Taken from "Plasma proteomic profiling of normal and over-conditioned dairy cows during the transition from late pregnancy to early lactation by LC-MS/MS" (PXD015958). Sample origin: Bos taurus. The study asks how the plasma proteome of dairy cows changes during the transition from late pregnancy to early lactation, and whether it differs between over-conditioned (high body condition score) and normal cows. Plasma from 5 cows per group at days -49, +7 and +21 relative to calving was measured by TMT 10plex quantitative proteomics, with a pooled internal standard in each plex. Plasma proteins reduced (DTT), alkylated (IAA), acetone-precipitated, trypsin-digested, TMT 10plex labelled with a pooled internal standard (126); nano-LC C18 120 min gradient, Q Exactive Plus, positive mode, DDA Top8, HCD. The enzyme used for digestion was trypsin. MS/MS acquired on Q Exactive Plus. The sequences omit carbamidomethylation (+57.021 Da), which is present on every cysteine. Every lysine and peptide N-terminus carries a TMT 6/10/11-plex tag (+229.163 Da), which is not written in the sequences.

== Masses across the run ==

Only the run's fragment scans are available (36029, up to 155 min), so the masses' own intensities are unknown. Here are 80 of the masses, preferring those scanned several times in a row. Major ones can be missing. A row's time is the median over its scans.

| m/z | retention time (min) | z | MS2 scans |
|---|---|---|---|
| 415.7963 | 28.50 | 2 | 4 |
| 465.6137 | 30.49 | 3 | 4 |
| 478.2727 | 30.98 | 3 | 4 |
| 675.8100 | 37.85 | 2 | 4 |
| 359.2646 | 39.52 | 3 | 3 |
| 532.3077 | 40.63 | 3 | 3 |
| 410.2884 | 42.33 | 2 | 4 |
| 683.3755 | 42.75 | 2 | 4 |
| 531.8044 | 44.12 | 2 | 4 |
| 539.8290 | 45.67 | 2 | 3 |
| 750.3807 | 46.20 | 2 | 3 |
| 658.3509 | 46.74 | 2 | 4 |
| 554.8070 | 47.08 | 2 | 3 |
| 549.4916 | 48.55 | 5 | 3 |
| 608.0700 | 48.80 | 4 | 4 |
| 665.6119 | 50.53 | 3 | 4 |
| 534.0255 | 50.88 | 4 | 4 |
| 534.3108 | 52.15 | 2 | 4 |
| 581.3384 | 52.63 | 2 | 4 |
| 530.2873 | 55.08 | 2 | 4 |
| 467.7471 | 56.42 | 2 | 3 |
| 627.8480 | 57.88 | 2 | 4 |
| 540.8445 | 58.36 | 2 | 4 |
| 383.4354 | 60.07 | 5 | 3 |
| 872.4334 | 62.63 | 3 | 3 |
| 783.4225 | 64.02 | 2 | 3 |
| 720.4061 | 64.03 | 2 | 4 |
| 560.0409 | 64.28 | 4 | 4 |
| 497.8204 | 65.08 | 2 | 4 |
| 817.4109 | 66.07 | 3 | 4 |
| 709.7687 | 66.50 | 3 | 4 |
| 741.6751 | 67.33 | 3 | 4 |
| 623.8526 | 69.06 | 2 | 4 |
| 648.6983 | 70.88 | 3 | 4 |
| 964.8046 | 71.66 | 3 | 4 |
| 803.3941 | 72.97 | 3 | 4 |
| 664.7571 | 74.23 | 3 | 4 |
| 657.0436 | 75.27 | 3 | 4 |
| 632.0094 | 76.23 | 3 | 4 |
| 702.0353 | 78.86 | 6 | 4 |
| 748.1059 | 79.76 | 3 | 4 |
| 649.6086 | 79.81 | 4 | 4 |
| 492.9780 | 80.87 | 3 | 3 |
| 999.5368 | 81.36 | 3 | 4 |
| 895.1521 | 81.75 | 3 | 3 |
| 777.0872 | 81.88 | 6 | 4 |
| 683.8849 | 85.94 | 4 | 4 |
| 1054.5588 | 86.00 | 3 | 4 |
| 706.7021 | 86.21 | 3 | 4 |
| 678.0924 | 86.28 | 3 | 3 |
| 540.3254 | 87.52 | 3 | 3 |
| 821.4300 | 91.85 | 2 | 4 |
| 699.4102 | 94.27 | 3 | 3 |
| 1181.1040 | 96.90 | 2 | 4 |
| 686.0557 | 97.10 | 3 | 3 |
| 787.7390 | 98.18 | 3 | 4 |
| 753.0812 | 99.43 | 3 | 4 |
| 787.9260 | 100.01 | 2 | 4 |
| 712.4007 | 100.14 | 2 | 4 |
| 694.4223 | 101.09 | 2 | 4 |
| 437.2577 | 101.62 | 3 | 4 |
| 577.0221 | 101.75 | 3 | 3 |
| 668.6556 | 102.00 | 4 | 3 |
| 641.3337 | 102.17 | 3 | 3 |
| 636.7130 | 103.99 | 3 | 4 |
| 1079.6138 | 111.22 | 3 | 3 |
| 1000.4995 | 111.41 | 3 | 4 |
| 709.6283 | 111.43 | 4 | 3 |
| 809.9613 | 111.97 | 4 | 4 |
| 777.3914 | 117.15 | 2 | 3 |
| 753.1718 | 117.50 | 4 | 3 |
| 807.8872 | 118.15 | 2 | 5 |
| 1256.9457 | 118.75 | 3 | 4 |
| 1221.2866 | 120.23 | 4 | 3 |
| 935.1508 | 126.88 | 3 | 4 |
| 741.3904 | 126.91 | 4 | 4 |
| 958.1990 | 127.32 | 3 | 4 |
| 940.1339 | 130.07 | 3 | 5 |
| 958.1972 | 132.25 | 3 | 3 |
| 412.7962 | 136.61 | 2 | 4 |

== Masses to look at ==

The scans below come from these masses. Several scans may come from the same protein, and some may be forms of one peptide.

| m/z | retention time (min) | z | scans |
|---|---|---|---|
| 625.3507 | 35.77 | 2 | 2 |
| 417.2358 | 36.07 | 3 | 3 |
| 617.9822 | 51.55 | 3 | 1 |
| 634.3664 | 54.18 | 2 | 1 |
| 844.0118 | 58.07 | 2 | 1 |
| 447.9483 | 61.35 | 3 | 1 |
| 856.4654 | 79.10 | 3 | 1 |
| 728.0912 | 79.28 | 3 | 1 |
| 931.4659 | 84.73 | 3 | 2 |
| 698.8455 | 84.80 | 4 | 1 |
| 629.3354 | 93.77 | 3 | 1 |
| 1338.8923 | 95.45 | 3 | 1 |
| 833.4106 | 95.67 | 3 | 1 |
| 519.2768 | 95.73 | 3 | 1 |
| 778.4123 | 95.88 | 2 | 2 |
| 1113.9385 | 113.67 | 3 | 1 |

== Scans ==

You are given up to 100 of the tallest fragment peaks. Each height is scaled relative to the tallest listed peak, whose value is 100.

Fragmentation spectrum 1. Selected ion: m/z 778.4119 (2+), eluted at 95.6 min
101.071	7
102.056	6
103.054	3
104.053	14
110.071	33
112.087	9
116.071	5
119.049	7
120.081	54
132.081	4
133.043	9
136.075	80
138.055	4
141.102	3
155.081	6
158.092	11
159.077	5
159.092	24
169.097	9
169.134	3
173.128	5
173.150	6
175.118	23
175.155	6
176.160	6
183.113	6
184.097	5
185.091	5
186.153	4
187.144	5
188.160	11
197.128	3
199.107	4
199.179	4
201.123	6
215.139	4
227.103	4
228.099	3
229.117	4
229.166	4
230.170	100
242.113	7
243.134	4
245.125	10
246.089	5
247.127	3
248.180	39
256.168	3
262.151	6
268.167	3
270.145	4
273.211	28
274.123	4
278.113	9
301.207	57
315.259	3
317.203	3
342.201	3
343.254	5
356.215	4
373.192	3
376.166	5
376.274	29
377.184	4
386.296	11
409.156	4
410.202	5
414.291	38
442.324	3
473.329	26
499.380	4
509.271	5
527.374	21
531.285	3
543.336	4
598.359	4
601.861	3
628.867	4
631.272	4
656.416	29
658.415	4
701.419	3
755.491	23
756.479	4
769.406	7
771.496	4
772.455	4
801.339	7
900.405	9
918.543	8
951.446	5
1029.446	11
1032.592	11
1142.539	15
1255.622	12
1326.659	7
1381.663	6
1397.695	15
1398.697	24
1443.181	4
Assignment: ALLEVYNMMSR
Est. probability: 0.99
Protein: Complement factor B (CFB, P81187)
Fragment assignments: 102.056: immonium E; 104.053: immonium M; 112.087: immonium R-NH3; 136.075: immonium Y; 158.092: y1-NH3; 175.118: y1; 230.170: cleaved tag; 245.125: y2-NH3; 262.151: y2; 273.211: a1; 301.207: b1; 342.201: internal-LEV; 356.215: internal-LLE; 376.166: y3-NH3; 377.184: internal-VYN; 386.296: a2; 409.156: internal-YNM; 414.291: b2; 499.380: a3; 527.374: b3; 656.416: b4; 755.491: b5; 769.406: parent-H2O++; 801.339: y6; 900.405: y7; 918.543: b6; 1029.446: y8; 1032.592: b7; 1142.539: y9; 1255.622: y10

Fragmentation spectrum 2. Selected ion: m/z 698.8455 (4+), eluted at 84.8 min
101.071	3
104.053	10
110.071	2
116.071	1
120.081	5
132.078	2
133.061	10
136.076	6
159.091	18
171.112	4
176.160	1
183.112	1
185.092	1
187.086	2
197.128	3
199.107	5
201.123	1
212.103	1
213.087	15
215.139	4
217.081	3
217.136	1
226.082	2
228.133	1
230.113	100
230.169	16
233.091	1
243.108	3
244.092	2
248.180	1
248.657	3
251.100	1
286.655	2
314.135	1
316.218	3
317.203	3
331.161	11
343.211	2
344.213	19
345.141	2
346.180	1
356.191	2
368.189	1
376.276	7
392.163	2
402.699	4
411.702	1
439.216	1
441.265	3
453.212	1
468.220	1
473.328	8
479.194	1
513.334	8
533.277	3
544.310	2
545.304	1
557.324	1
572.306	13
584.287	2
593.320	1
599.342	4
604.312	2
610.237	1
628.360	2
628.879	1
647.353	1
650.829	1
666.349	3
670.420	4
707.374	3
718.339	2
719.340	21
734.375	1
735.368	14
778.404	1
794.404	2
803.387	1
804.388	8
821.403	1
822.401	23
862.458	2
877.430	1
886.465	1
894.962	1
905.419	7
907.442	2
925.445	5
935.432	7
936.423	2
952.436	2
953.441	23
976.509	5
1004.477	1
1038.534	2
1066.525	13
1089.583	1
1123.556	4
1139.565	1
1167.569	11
Assignment: SSEADWVTDQLNQINYADHK
Est. probability: 0.90
Protein: Complement factor B (CFB, P81187)
Fragment assignments: 101.071: immonium Q; 110.071: immonium H; 136.076: immonium Y; 159.091: immonium W; 230.169: cleaved tag; 248.657: y2-NH3++; 317.203: b1; 376.276: y1; 513.334: y2; 533.277: b3; 545.304: y7++; 604.312: b4; 628.360: y3; 666.349: y9++; 719.340: b5; 778.404: y11-NH3++; 862.458: y5; 877.430: a6; 894.962: y13++; 905.419: b6; 976.509: y6; 1004.477: b7; 1089.583: y7

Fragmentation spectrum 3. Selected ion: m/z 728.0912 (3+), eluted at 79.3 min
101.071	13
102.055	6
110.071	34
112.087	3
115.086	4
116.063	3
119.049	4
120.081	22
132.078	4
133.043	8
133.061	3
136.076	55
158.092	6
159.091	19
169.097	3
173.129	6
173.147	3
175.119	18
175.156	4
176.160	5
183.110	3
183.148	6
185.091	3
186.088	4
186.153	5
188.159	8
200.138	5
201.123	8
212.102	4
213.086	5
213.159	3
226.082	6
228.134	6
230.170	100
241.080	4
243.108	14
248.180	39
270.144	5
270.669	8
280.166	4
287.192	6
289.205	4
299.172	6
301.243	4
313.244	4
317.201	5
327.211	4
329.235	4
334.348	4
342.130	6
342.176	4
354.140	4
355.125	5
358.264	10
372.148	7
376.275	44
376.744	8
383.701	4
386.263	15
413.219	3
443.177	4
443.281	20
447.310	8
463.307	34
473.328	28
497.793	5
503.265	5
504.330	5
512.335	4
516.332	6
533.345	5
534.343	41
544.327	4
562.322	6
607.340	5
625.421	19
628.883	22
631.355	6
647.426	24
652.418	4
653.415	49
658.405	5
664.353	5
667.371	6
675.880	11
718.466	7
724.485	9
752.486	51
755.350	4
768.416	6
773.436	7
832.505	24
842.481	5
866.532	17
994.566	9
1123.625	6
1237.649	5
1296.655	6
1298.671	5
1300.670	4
Assignment: GVGPLVNQENINALASK
Est. probability: 0.99
Protein: Complement factor B (CFB, P81187)
Fragment assignments: 101.071: immonium Q; 102.055: immonium E; 230.170: cleaved tag; 287.192: b1; 299.172: internal-INA; 342.176: internal-VNQ; 354.140: internal-NQE-H2O; 358.264: a2; 372.148: internal-NQE; 376.275: y1; 386.263: b2; 443.281: b3; 463.307: y2; 516.332: y3-H2O; 534.343: y3; 625.421: a5; 647.426: y4; 653.415: b5; 718.466: y5; 752.486: b6; 832.505: y6; 866.532: b7; 1123.625: b9

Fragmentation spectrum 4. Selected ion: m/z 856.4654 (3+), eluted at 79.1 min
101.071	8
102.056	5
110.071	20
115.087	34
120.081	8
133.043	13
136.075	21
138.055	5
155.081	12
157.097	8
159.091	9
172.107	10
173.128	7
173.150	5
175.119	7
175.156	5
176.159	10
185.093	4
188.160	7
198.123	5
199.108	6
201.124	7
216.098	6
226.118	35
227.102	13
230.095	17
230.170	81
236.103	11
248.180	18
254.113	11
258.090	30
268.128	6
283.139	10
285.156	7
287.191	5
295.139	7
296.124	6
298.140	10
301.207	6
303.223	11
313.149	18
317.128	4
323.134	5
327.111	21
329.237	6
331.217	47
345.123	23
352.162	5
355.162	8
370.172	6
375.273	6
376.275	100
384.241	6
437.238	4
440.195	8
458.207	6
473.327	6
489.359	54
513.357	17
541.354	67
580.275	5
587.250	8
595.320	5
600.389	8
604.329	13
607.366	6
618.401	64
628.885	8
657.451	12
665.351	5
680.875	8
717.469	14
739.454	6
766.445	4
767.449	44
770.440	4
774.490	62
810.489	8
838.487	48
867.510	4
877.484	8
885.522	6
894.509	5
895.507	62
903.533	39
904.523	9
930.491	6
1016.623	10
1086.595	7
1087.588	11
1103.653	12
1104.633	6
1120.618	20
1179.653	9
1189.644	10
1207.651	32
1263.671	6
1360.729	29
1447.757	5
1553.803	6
Assignment: TPLPEAGPQSPCSLEGVEIK
Est. probability: 0.99
Protein: Complement factor B (CFB, P81187)
Fragment assignments: 101.071: immonium Q; 102.056: immonium E; 133.043: immonium C(cam); 155.081: internal-GP; 157.097: internal-GV; 173.128: internal-SL-CO; 185.093: internal-SP; 198.123: internal-PQ-CO; 199.108: internal-PE-CO; 201.124: internal-SL; 216.098: internal-QS; 226.118: internal-PQ; 227.102: internal-PE; 230.095: internal-PC-CO; 230.170: cleaved tag; 258.090: internal-PC; 283.139: internal-GPQ; 295.139: internal-PQS-H2O; 298.140: internal-PEA; 303.223: a1; 313.149: internal-PQS; 327.111: internal-SPC-H2O; 331.217: b1; 345.123: internal-SPC; 355.162: internal-PEAG; 370.172: internal-GPQS; 376.275: y1; 437.238: internal-PLPE; 458.207: internal-PCSL; 489.359: y2; 513.357: a3; 541.354: b3; 580.275: internal-PEAGPQ; 587.250: internal-PCSLE; 600.389: y3-H2O; 618.401: y3; 680.875: y10++; 717.469: y4; 739.454: a5; 767.449: b5; 774.490: y5; 810.489: a6; 838.487: b6; 867.510: a7; 885.522: y6-H2O; 895.507: b7; 903.533: y6; 1016.623: y7; 1103.653: y8; 1120.618: b9; 1179.653: a10; 1189.644: b10-H2O; 1207.651: b10; 1263.671: y9; 1360.729: y10; 1447.757: y11

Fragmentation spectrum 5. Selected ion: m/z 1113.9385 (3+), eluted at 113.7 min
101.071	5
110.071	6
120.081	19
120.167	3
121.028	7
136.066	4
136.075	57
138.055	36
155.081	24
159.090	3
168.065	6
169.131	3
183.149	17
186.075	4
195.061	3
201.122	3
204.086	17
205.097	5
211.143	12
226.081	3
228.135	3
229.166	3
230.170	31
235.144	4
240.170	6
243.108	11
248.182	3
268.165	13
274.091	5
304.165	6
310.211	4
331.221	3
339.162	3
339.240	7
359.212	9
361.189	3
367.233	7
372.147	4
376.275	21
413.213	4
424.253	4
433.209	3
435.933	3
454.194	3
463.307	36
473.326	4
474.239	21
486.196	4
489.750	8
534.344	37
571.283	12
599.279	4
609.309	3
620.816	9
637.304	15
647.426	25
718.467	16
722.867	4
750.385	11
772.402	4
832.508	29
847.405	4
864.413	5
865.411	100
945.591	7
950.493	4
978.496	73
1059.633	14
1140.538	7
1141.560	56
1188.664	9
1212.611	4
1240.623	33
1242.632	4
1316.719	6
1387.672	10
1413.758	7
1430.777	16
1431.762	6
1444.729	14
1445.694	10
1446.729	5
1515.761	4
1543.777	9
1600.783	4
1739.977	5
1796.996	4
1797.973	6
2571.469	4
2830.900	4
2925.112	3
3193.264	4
Relative to scan 3, this peptide measures about 1157.54 Da heavier. Recurring here: scan 3's y1, y2, y3, y4, y5 and y6. Shifted by that mass: scan 3's b1 to 1444.729 (b10 here), b2 to 1543.777 (b11 here).
Assignment: EDYLDIYVFGVGPLVNQENINALASK
Est. probability: 0.99
Protein: Complement factor B (CFB, P81187)
Fragment assignments: 101.071: immonium Q; 120.081: immonium F; 136.075: immonium Y; 155.081: internal-GP; 183.149: internal-PL-CO; 205.097: internal-FG; 211.143: internal-PL; 228.135: internal-NI; 230.170: cleaved tag; 243.108: internal-NQ; 268.165: internal-GPL; 304.165: internal-VFG; 310.211: internal-PLV; 331.221: a1; 359.212: b1; 367.233: internal-VGPL; 376.275: y1; 413.213: internal-NINA; 424.253: internal-PLVN; 463.307: y2; 474.239: b2; 486.196: internal-NQEN; 534.344: y3; 609.309: a3; 637.304: b3; 647.426: y4; 718.467: y5; 750.385: b4; 832.508: y6; 847.405: b5-H2O; 865.411: b5; 945.591: y7; 978.496: b6; 1059.633: y8; 1141.560: b7; 1240.623: b8; 1413.758: y11-NH3; 1430.777: y11; 1444.729: b10; 1543.777: b11; 1739.977: y14; 1796.996: y15

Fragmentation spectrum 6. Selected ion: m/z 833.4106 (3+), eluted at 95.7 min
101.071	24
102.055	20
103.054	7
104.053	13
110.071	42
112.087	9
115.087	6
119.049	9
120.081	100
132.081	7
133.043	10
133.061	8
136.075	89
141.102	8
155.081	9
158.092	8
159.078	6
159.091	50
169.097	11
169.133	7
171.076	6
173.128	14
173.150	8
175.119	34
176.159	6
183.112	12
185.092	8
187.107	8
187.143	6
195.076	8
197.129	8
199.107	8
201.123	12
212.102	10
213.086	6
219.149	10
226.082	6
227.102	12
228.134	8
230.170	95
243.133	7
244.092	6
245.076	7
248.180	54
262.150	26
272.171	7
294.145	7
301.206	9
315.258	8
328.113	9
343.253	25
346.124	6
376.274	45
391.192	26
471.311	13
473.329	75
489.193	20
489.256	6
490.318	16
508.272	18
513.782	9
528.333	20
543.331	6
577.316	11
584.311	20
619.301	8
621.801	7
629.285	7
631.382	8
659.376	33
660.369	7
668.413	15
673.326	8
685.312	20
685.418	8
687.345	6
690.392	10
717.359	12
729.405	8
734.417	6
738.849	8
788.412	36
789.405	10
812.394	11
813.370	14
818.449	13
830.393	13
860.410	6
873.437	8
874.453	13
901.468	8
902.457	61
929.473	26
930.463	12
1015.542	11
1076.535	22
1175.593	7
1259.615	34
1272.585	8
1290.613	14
Assignment: LQGMENLEDVFVQM[Oxidation]LDESR
Est. probability: 0.99
Protein: Complement factor B (CFB, P81187)
Fragment assignments: 101.071: immonium Q; 102.055: immonium E; 104.053: immonium M; 112.087: immonium R-NH3; 120.081: immonium F; 158.092: y1-NH3; 175.119: y1; 230.170: cleaved tag; 262.150: y2; 315.258: a1; 343.253: b1; 391.192: y3; 471.311: b2; 489.193: y4-NH3; 528.333: b3; 619.301: y5; 631.382: a4; 659.376: b4; 788.412: b5; 830.393: y7-CH4SO; 902.457: b6; 1015.542: b7; 1076.535: y9-CH4SO; 1259.615: b9

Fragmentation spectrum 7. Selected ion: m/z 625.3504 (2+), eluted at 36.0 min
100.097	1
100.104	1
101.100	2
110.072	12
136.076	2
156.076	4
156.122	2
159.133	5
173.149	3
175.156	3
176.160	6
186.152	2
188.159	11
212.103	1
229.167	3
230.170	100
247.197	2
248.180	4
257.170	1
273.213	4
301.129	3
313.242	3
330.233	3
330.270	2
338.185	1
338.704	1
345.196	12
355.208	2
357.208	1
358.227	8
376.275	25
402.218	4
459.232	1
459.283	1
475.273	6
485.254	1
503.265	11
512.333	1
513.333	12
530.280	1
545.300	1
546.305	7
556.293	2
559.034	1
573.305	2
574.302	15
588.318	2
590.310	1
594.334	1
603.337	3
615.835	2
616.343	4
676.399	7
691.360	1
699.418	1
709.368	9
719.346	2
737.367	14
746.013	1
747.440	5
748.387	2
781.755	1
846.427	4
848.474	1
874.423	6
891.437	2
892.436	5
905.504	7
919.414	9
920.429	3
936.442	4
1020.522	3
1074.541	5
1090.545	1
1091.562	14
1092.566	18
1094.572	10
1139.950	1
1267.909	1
Assignment: DGTAYHK
Est. probability: 0.99
Protein: Complement factor B (CFB, P81187)
Fragment assignments: 110.072: immonium H; 136.076: immonium Y; 230.170: cleaved tag; 345.196: b1; 376.275: y1; 402.218: b2; 475.273: a3; 485.254: b3-H2O; 503.265: b3; 513.333: y2; 546.305: a4; 556.293: b4-H2O; 574.302: b4; 616.343: parent-H2O++; 676.399: y3; 709.368: a5; 737.367: b5; 747.440: y4; 846.427: a6; 848.474: y5; 874.423: b6; 905.504: y6

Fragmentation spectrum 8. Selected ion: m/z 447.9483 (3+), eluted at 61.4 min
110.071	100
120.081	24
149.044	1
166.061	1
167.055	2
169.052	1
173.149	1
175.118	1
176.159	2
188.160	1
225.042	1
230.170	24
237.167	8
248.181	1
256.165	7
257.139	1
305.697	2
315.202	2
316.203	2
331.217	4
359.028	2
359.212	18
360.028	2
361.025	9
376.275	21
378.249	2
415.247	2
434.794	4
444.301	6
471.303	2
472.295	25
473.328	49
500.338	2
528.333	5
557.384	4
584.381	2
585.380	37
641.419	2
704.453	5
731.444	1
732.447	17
Assignment: EILFHPK
Est. probability: 0.99
Protein: Complement factor B (CFB, P81187)
Fragment assignments: 110.071: immonium H; 120.081: immonium F; 230.170: cleaved tag; 237.167: y2++; 305.697: y3++; 331.217: a1; 359.212: b1; 376.275: y1; 444.301: a2; 472.295: b2; 473.328: y2; 557.384: a3; 585.380: b3; 704.453: a4; 732.447: b4

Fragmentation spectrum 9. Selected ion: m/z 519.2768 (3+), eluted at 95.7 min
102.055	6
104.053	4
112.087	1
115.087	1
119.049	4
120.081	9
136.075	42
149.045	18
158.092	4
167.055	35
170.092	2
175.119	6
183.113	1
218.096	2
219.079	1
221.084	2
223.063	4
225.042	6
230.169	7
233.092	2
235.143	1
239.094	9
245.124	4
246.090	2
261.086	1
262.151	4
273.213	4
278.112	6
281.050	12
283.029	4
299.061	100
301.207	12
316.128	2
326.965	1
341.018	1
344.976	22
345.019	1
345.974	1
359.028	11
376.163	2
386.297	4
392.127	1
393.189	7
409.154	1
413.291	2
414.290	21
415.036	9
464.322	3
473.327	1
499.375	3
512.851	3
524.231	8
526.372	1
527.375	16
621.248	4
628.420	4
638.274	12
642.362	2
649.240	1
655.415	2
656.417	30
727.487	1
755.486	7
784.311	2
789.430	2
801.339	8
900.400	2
The same neutral mass as scan 1, at another charge and at about the same time. Recurring here: that scan's b2, b3, b4, b5, y1, y2, y6 and y7.
Assignment: ALLEVYNMMSR
Est. probability: 0.99
Protein: Complement factor B (CFB, P81187)
Fragment assignments: 102.055: immonium E; 104.053: immonium M; 112.087: immonium R-NH3; 136.075: immonium Y; 158.092: y1-NH3; 175.119: y1; 218.096: internal-NM-CO; 219.079: internal-MS; 230.169: cleaved tag; 245.124: y2-NH3; 246.090: internal-NM; 262.151: y2; 273.213: a1; 278.112: internal-YN; 301.207: b1; 376.163: y3-NH3; 386.297: a2; 393.189: y3; 409.154: internal-YNM; 414.290: b2; 499.375: a3; 524.231: y4; 527.375: b3; 621.248: y5-NH3; 628.420: a4; 638.274: y5; 656.417: b4; 727.487: a5; 755.486: b5; 784.311: y6-NH3; 801.339: y6; 900.400: y7

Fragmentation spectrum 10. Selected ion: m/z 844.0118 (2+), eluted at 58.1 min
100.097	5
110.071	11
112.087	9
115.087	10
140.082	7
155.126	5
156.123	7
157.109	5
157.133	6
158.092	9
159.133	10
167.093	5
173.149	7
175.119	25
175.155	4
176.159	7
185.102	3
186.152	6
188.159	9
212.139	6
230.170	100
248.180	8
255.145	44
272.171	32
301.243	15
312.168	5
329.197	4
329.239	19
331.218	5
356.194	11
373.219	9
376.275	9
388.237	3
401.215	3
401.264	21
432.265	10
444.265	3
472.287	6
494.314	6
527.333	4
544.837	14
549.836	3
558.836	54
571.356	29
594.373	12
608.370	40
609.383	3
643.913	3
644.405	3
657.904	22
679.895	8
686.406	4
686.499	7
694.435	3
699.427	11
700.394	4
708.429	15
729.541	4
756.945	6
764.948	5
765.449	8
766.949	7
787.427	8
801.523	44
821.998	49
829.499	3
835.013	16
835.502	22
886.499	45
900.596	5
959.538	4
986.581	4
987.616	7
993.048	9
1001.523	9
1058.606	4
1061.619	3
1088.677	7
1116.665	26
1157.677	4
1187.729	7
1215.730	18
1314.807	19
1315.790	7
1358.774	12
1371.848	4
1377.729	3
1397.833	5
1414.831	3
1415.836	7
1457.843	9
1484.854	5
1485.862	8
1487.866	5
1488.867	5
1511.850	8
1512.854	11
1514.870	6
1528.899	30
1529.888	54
Assignment: VKDVSEVVTPR
Est. probability: 0.99
Protein: Complement factor B (CFB, P81187)
Fragment assignments: 112.087: immonium R-NH3; 157.109: y1-H2O; 158.092: y1-NH3; 175.119: y1; 230.170: cleaved tag; 255.145: y2-NH3; 272.171: y2; 301.243: a1; 329.239: b1; 356.194: y3-NH3; 373.219: y3; 472.287: y4; 494.314: b5++; 549.836: b6-H2O++; 558.836: b6++; 571.356: y5; 608.370: b7++; 657.904: b8++; 679.895: y10++; 686.499: b2; 699.427: b9-H2O++; 700.394: y6; 708.429: b9++; 787.427: y7; 801.523: b3; 835.013: parent-H2O++; 835.502: parent-NH3++; 886.499: y8; 900.596: b4; 987.616: b5; 1001.523: y9; 1088.677: a6; 1116.665: b6; 1215.730: b7; 1314.807: b8; 1358.774: y10; 1397.833: b9-H2O; 1415.836: b9

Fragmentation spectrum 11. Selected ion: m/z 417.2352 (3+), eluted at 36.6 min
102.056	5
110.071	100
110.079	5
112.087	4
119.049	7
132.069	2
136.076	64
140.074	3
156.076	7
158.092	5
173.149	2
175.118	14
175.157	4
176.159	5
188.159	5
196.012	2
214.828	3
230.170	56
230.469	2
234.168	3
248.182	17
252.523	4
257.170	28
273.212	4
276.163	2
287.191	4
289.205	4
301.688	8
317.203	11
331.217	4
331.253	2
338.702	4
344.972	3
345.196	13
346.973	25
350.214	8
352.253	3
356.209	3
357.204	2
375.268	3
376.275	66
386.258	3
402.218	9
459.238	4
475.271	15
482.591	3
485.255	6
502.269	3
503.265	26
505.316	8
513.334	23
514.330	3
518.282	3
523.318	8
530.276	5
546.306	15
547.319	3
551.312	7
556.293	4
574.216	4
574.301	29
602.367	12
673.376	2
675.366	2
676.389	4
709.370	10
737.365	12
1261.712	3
The same neutral mass as scan 7, in a different charge state. The peaks in common include scan 7's b1, b2, b3, b4, b5, y1, y2 and y3.
Assignment: DGTAYHK
Est. probability: 0.99
Protein: Complement factor B (CFB, P81187)
Fragment assignments: 110.071: immonium H; 136.076: immonium Y; 230.170: cleaved tag; 257.170: y2++; 317.203: a1; 338.702: y3++; 345.196: b1; 376.275: y1; 402.218: b2; 475.271: a3; 485.255: b3-H2O; 503.265: b3; 513.334: y2; 546.306: a4; 556.293: b4-H2O; 574.301: b4; 676.389: y3; 709.370: a5; 737.365: b5

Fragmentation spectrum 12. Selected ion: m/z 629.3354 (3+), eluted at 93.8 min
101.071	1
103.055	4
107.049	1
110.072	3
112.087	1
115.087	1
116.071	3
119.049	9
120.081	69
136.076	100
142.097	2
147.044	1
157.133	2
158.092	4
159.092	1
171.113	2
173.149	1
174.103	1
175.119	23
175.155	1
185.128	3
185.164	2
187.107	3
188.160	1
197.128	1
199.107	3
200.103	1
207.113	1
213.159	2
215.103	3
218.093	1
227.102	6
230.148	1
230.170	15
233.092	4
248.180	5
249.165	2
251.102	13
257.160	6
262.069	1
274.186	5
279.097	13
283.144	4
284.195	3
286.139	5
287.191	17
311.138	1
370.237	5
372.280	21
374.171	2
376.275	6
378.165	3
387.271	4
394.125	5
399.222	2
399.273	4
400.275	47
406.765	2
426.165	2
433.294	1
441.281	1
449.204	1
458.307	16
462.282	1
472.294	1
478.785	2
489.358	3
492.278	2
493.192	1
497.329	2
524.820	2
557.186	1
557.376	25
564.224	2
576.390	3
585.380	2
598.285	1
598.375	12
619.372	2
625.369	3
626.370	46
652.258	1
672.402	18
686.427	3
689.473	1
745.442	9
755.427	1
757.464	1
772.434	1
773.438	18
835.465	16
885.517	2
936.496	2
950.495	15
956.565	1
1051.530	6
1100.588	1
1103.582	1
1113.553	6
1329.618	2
Assignment: GIPEFYDYDVALVR
Est. probability: 0.99
Protein: Complement factor B (CFB, P81187)
Fragment assignments: 112.087: immonium R-NH3; 120.081: immonium F; 136.076: immonium Y; 157.133: internal-AL-CO; 158.092: y1-NH3; 171.113: internal-VA; 175.119: y1; 185.128: internal-AL; 185.164: internal-LV-CO; 187.107: internal-DV-CO; 199.107: internal-PE-CO; 213.159: internal-LV; 215.103: internal-DV; 227.102: internal-PE; 230.170: cleaved tag; 251.102: internal-YD-CO; 257.160: y2-NH3; 274.186: y2; 279.097: internal-YD; 283.144: internal-FY-CO; 284.195: internal-VAL; 286.139: internal-DVA; 287.191: b1; 311.138: internal-FY; 372.280: a2; 374.171: internal-PEF; 378.165: internal-YDV; 387.271: y3; 394.125: internal-DYD; 399.222: internal-DVAL; 400.275: b2; 426.165: internal-FYD; 441.281: y4-NH3; 449.204: internal-YDVA; 458.307: y4; 493.192: internal-DYDV; 497.329: b3; 557.186: internal-YDYD; 557.376: y5; 598.375: a4; 626.370: b4; 652.258: internal-PEFYD; 672.402: y6; 745.442: a5; 755.427: b5-H2O; 773.438: b5; 835.465: y7; 936.496: b6; 950.495: y8; 1051.530: b7; 1113.553: y9; 1329.618: b9

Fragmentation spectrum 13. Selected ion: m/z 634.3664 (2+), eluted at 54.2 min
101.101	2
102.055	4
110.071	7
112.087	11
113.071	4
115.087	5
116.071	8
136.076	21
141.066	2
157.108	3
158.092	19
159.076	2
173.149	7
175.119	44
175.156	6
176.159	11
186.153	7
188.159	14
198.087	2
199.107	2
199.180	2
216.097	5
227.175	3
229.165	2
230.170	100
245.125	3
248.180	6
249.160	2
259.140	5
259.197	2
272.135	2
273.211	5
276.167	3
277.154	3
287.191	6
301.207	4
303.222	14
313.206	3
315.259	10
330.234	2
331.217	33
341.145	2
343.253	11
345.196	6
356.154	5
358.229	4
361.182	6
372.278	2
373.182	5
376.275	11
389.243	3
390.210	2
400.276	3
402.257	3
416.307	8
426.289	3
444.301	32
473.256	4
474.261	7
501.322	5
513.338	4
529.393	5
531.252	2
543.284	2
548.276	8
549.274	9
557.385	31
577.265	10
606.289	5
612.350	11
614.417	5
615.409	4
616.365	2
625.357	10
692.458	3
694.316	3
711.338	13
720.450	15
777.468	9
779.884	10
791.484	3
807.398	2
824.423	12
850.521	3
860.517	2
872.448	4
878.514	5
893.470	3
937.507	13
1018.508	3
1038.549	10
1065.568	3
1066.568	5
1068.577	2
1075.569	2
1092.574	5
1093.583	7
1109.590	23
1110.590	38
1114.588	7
Assignment: TIIYGTTNR
Est. probability: 0.99
Protein: Ig lamda chain variable region (A0A6B9SED3)
Fragment assignments: 112.087: immonium R-NH3; 136.076: immonium Y; 157.108: y1-H2O; 158.092: y1-NH3; 175.119: y1; 230.170: cleaved tag; 272.135: y2-NH3; 303.222: a1; 331.217: b1; 373.182: y3-NH3; 390.210: y3; 416.307: a2; 426.289: b2-H2O; 444.301: b2; 529.393: a3; 531.252: y5-NH3; 548.276: y5; 557.385: b3; 625.357: parent-H2O++; 694.316: y6-NH3; 711.338: y6; 720.450: b4; 777.468: b5; 807.398: y7-NH3; 824.423: y7; 850.521: a6; 878.514: b6; 937.507: y8

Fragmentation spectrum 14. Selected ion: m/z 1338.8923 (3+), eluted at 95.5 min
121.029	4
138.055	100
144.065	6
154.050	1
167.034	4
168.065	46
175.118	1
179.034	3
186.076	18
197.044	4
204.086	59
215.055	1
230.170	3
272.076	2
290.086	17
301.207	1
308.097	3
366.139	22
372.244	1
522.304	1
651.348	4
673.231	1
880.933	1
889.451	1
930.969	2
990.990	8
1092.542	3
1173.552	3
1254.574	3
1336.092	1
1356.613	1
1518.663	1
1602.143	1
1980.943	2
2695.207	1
Assignment: AAYYN[Glycan:HexNAc4Hex5NeuGc2]LSDEISFR
Est. probability: 0.90
Protein: Complement factor B (CFB, P81187)
Fragment assignments: 138.055: ox HexNAc fragment; 144.065: ox HexNAc fragment; 168.065: ox HexNAc-2H2O; 175.118: y1; 186.076: ox HexNAc-H2O; 204.086: ox HexNAc; 230.170: cleaved tag; 290.086: ox NeuGc-H2O; 301.207: b1; 308.097: ox NeuGc; 366.139: ox HexHexNAc; 372.244: b2; 522.304: y4; 651.348: y5; 889.451: Y0++; 990.990: Y1++; 1173.552: Y3++; 1254.574: Y4++

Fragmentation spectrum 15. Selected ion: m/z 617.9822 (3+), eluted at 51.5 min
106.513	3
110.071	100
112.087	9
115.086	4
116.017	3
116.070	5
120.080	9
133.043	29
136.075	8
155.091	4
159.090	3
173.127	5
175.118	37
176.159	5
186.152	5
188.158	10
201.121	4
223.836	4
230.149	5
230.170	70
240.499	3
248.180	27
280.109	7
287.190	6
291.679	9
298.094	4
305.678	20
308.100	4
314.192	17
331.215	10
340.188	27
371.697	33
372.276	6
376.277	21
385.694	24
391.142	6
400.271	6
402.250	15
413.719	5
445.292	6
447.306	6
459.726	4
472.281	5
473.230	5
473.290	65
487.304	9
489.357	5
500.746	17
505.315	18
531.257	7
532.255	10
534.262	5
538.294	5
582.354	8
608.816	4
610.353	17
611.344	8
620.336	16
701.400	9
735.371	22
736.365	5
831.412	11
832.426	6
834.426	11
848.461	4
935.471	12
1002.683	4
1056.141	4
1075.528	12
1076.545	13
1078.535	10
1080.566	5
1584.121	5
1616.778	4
Assignment: TAAHCFTVDDEK
Est. probability: 0.99
Protein: Complement factor B (CFB, P81187)
Fragment assignments: 110.071: immonium H; 120.080: immonium F; 133.043: immonium C(cam); 173.127: internal-TV-CO; 201.121: internal-TV; 230.170: cleaved tag; 298.094: internal-HC; 305.678: b4++; 331.215: b1; 376.277: y1; 385.694: b5++; 402.250: b2; 445.292: a3; 459.726: y6-NH3++; 473.290: b3; 487.304: y2-H2O; 500.746: b7-H2O++; 505.315: y2; 582.354: a4; 610.353: b4; 620.336: y3; 735.371: y4; 834.426: y5; 935.471: y6

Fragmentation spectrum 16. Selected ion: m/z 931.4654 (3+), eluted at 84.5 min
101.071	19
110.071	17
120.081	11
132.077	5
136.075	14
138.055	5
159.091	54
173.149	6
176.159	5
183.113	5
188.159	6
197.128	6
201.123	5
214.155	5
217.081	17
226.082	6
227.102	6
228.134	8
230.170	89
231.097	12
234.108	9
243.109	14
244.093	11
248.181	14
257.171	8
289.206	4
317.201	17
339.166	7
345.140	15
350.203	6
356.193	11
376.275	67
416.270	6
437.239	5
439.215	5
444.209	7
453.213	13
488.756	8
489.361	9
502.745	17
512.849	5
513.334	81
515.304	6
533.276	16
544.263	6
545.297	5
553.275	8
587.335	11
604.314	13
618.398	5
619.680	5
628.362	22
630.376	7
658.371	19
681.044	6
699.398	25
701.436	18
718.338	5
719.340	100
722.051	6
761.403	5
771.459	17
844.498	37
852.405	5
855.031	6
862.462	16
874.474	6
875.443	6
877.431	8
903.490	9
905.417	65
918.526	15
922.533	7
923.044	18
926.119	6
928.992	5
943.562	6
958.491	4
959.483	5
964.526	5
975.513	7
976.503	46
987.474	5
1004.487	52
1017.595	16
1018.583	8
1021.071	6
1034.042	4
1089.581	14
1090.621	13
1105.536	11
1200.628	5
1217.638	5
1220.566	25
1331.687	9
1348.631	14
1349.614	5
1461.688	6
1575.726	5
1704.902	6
The same neutral mass as scan 2, at another charge and at about the same time. Recurring here: that scan's b7, y1, y2, y3, y5, y6, y7 and y7++.
Assignment: SSEADWVTDQLNQINYADHK
Est. probability: 0.99
Protein: Complement factor B (CFB, P81187)
Fragment assignments: 101.071: immonium Q; 110.071: immonium H; 136.075: immonium Y; 159.091: immonium W; 183.113: internal-VT-H2O; 201.123: internal-VT; 217.081: internal-SE; 228.134: internal-LN; 230.170: cleaved tag; 243.109: internal-NQ; 244.093: internal-DQ; 257.171: y2++; 289.206: a1; 317.201: b1; 345.140: internal-TDQ; 350.203: y4++; 356.193: internal-QLN; 376.275: y1; 444.209: internal-VTDQ; 488.756: y6++; 513.334: y2; 533.276: b3; 545.297: y7++; 604.314: b4; 628.362: y3; 699.398: y4; 719.340: b5; 862.462: y5; 905.417: b6; 958.491: y6-H2O; 959.483: y6-NH3; 976.503: y6; 1004.487: b7; 1089.581: y7; 1105.536: b8; 1200.628: y8-NH3; 1217.638: y8; 1220.566: b9; 1331.687: y9; 1348.631: b10

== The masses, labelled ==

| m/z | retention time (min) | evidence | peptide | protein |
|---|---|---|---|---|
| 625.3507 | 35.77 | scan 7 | DGTAYHK | CFB |
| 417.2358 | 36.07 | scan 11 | DGTAYHK | CFB |
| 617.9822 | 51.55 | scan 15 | TAAHCFTVDDEK | CFB |
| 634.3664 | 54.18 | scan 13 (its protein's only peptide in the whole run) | TIIYGTTNR | Ig lamda chain variable region (A0A6B9SED3) (rests on one peptide) |
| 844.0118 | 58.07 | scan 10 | VKDVSEVVTPR | CFB |
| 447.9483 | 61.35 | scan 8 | EILFHPK | CFB |
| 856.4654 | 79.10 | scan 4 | TPLPEAGPQSPCSLEGVEIK | CFB |
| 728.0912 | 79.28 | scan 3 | GVGPLVNQENINALASK | CFB |
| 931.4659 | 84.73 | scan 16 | SSEADWVTDQLNQINYADHK | CFB |
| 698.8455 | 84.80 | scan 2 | SSEADWVTDQLNQINYADHK | CFB |
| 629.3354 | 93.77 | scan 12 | GIPEFYDYDVALVR | CFB |
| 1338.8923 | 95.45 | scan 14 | AAYYN[Glycan:HexNAc4Hex5NeuGc2]LSDEISFR | CFB |
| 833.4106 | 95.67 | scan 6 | LQGMENLEDVFVQM[Oxidation]LDESR | CFB |
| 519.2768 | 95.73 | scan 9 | ALLEVYNMMSR | CFB |
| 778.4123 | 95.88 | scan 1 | ALLEVYNMMSR | CFB |
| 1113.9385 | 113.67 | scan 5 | EDYLDIYVFGVGPLVNQENINALASK | CFB |

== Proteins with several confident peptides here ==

- Scans 1, 2, 3, 4, 5, 6, 7, 8, 9, 10, 11, 12, 14, 15 and 16: 12 peptides of Complement factor B (CFB, P81187). These scans cover residues 26-45, 118-130, 329-348, 358-368, 420-445, 455-473, 486-492, 523-534, 552-558, 568-581 and 669-679 of its 761 residues.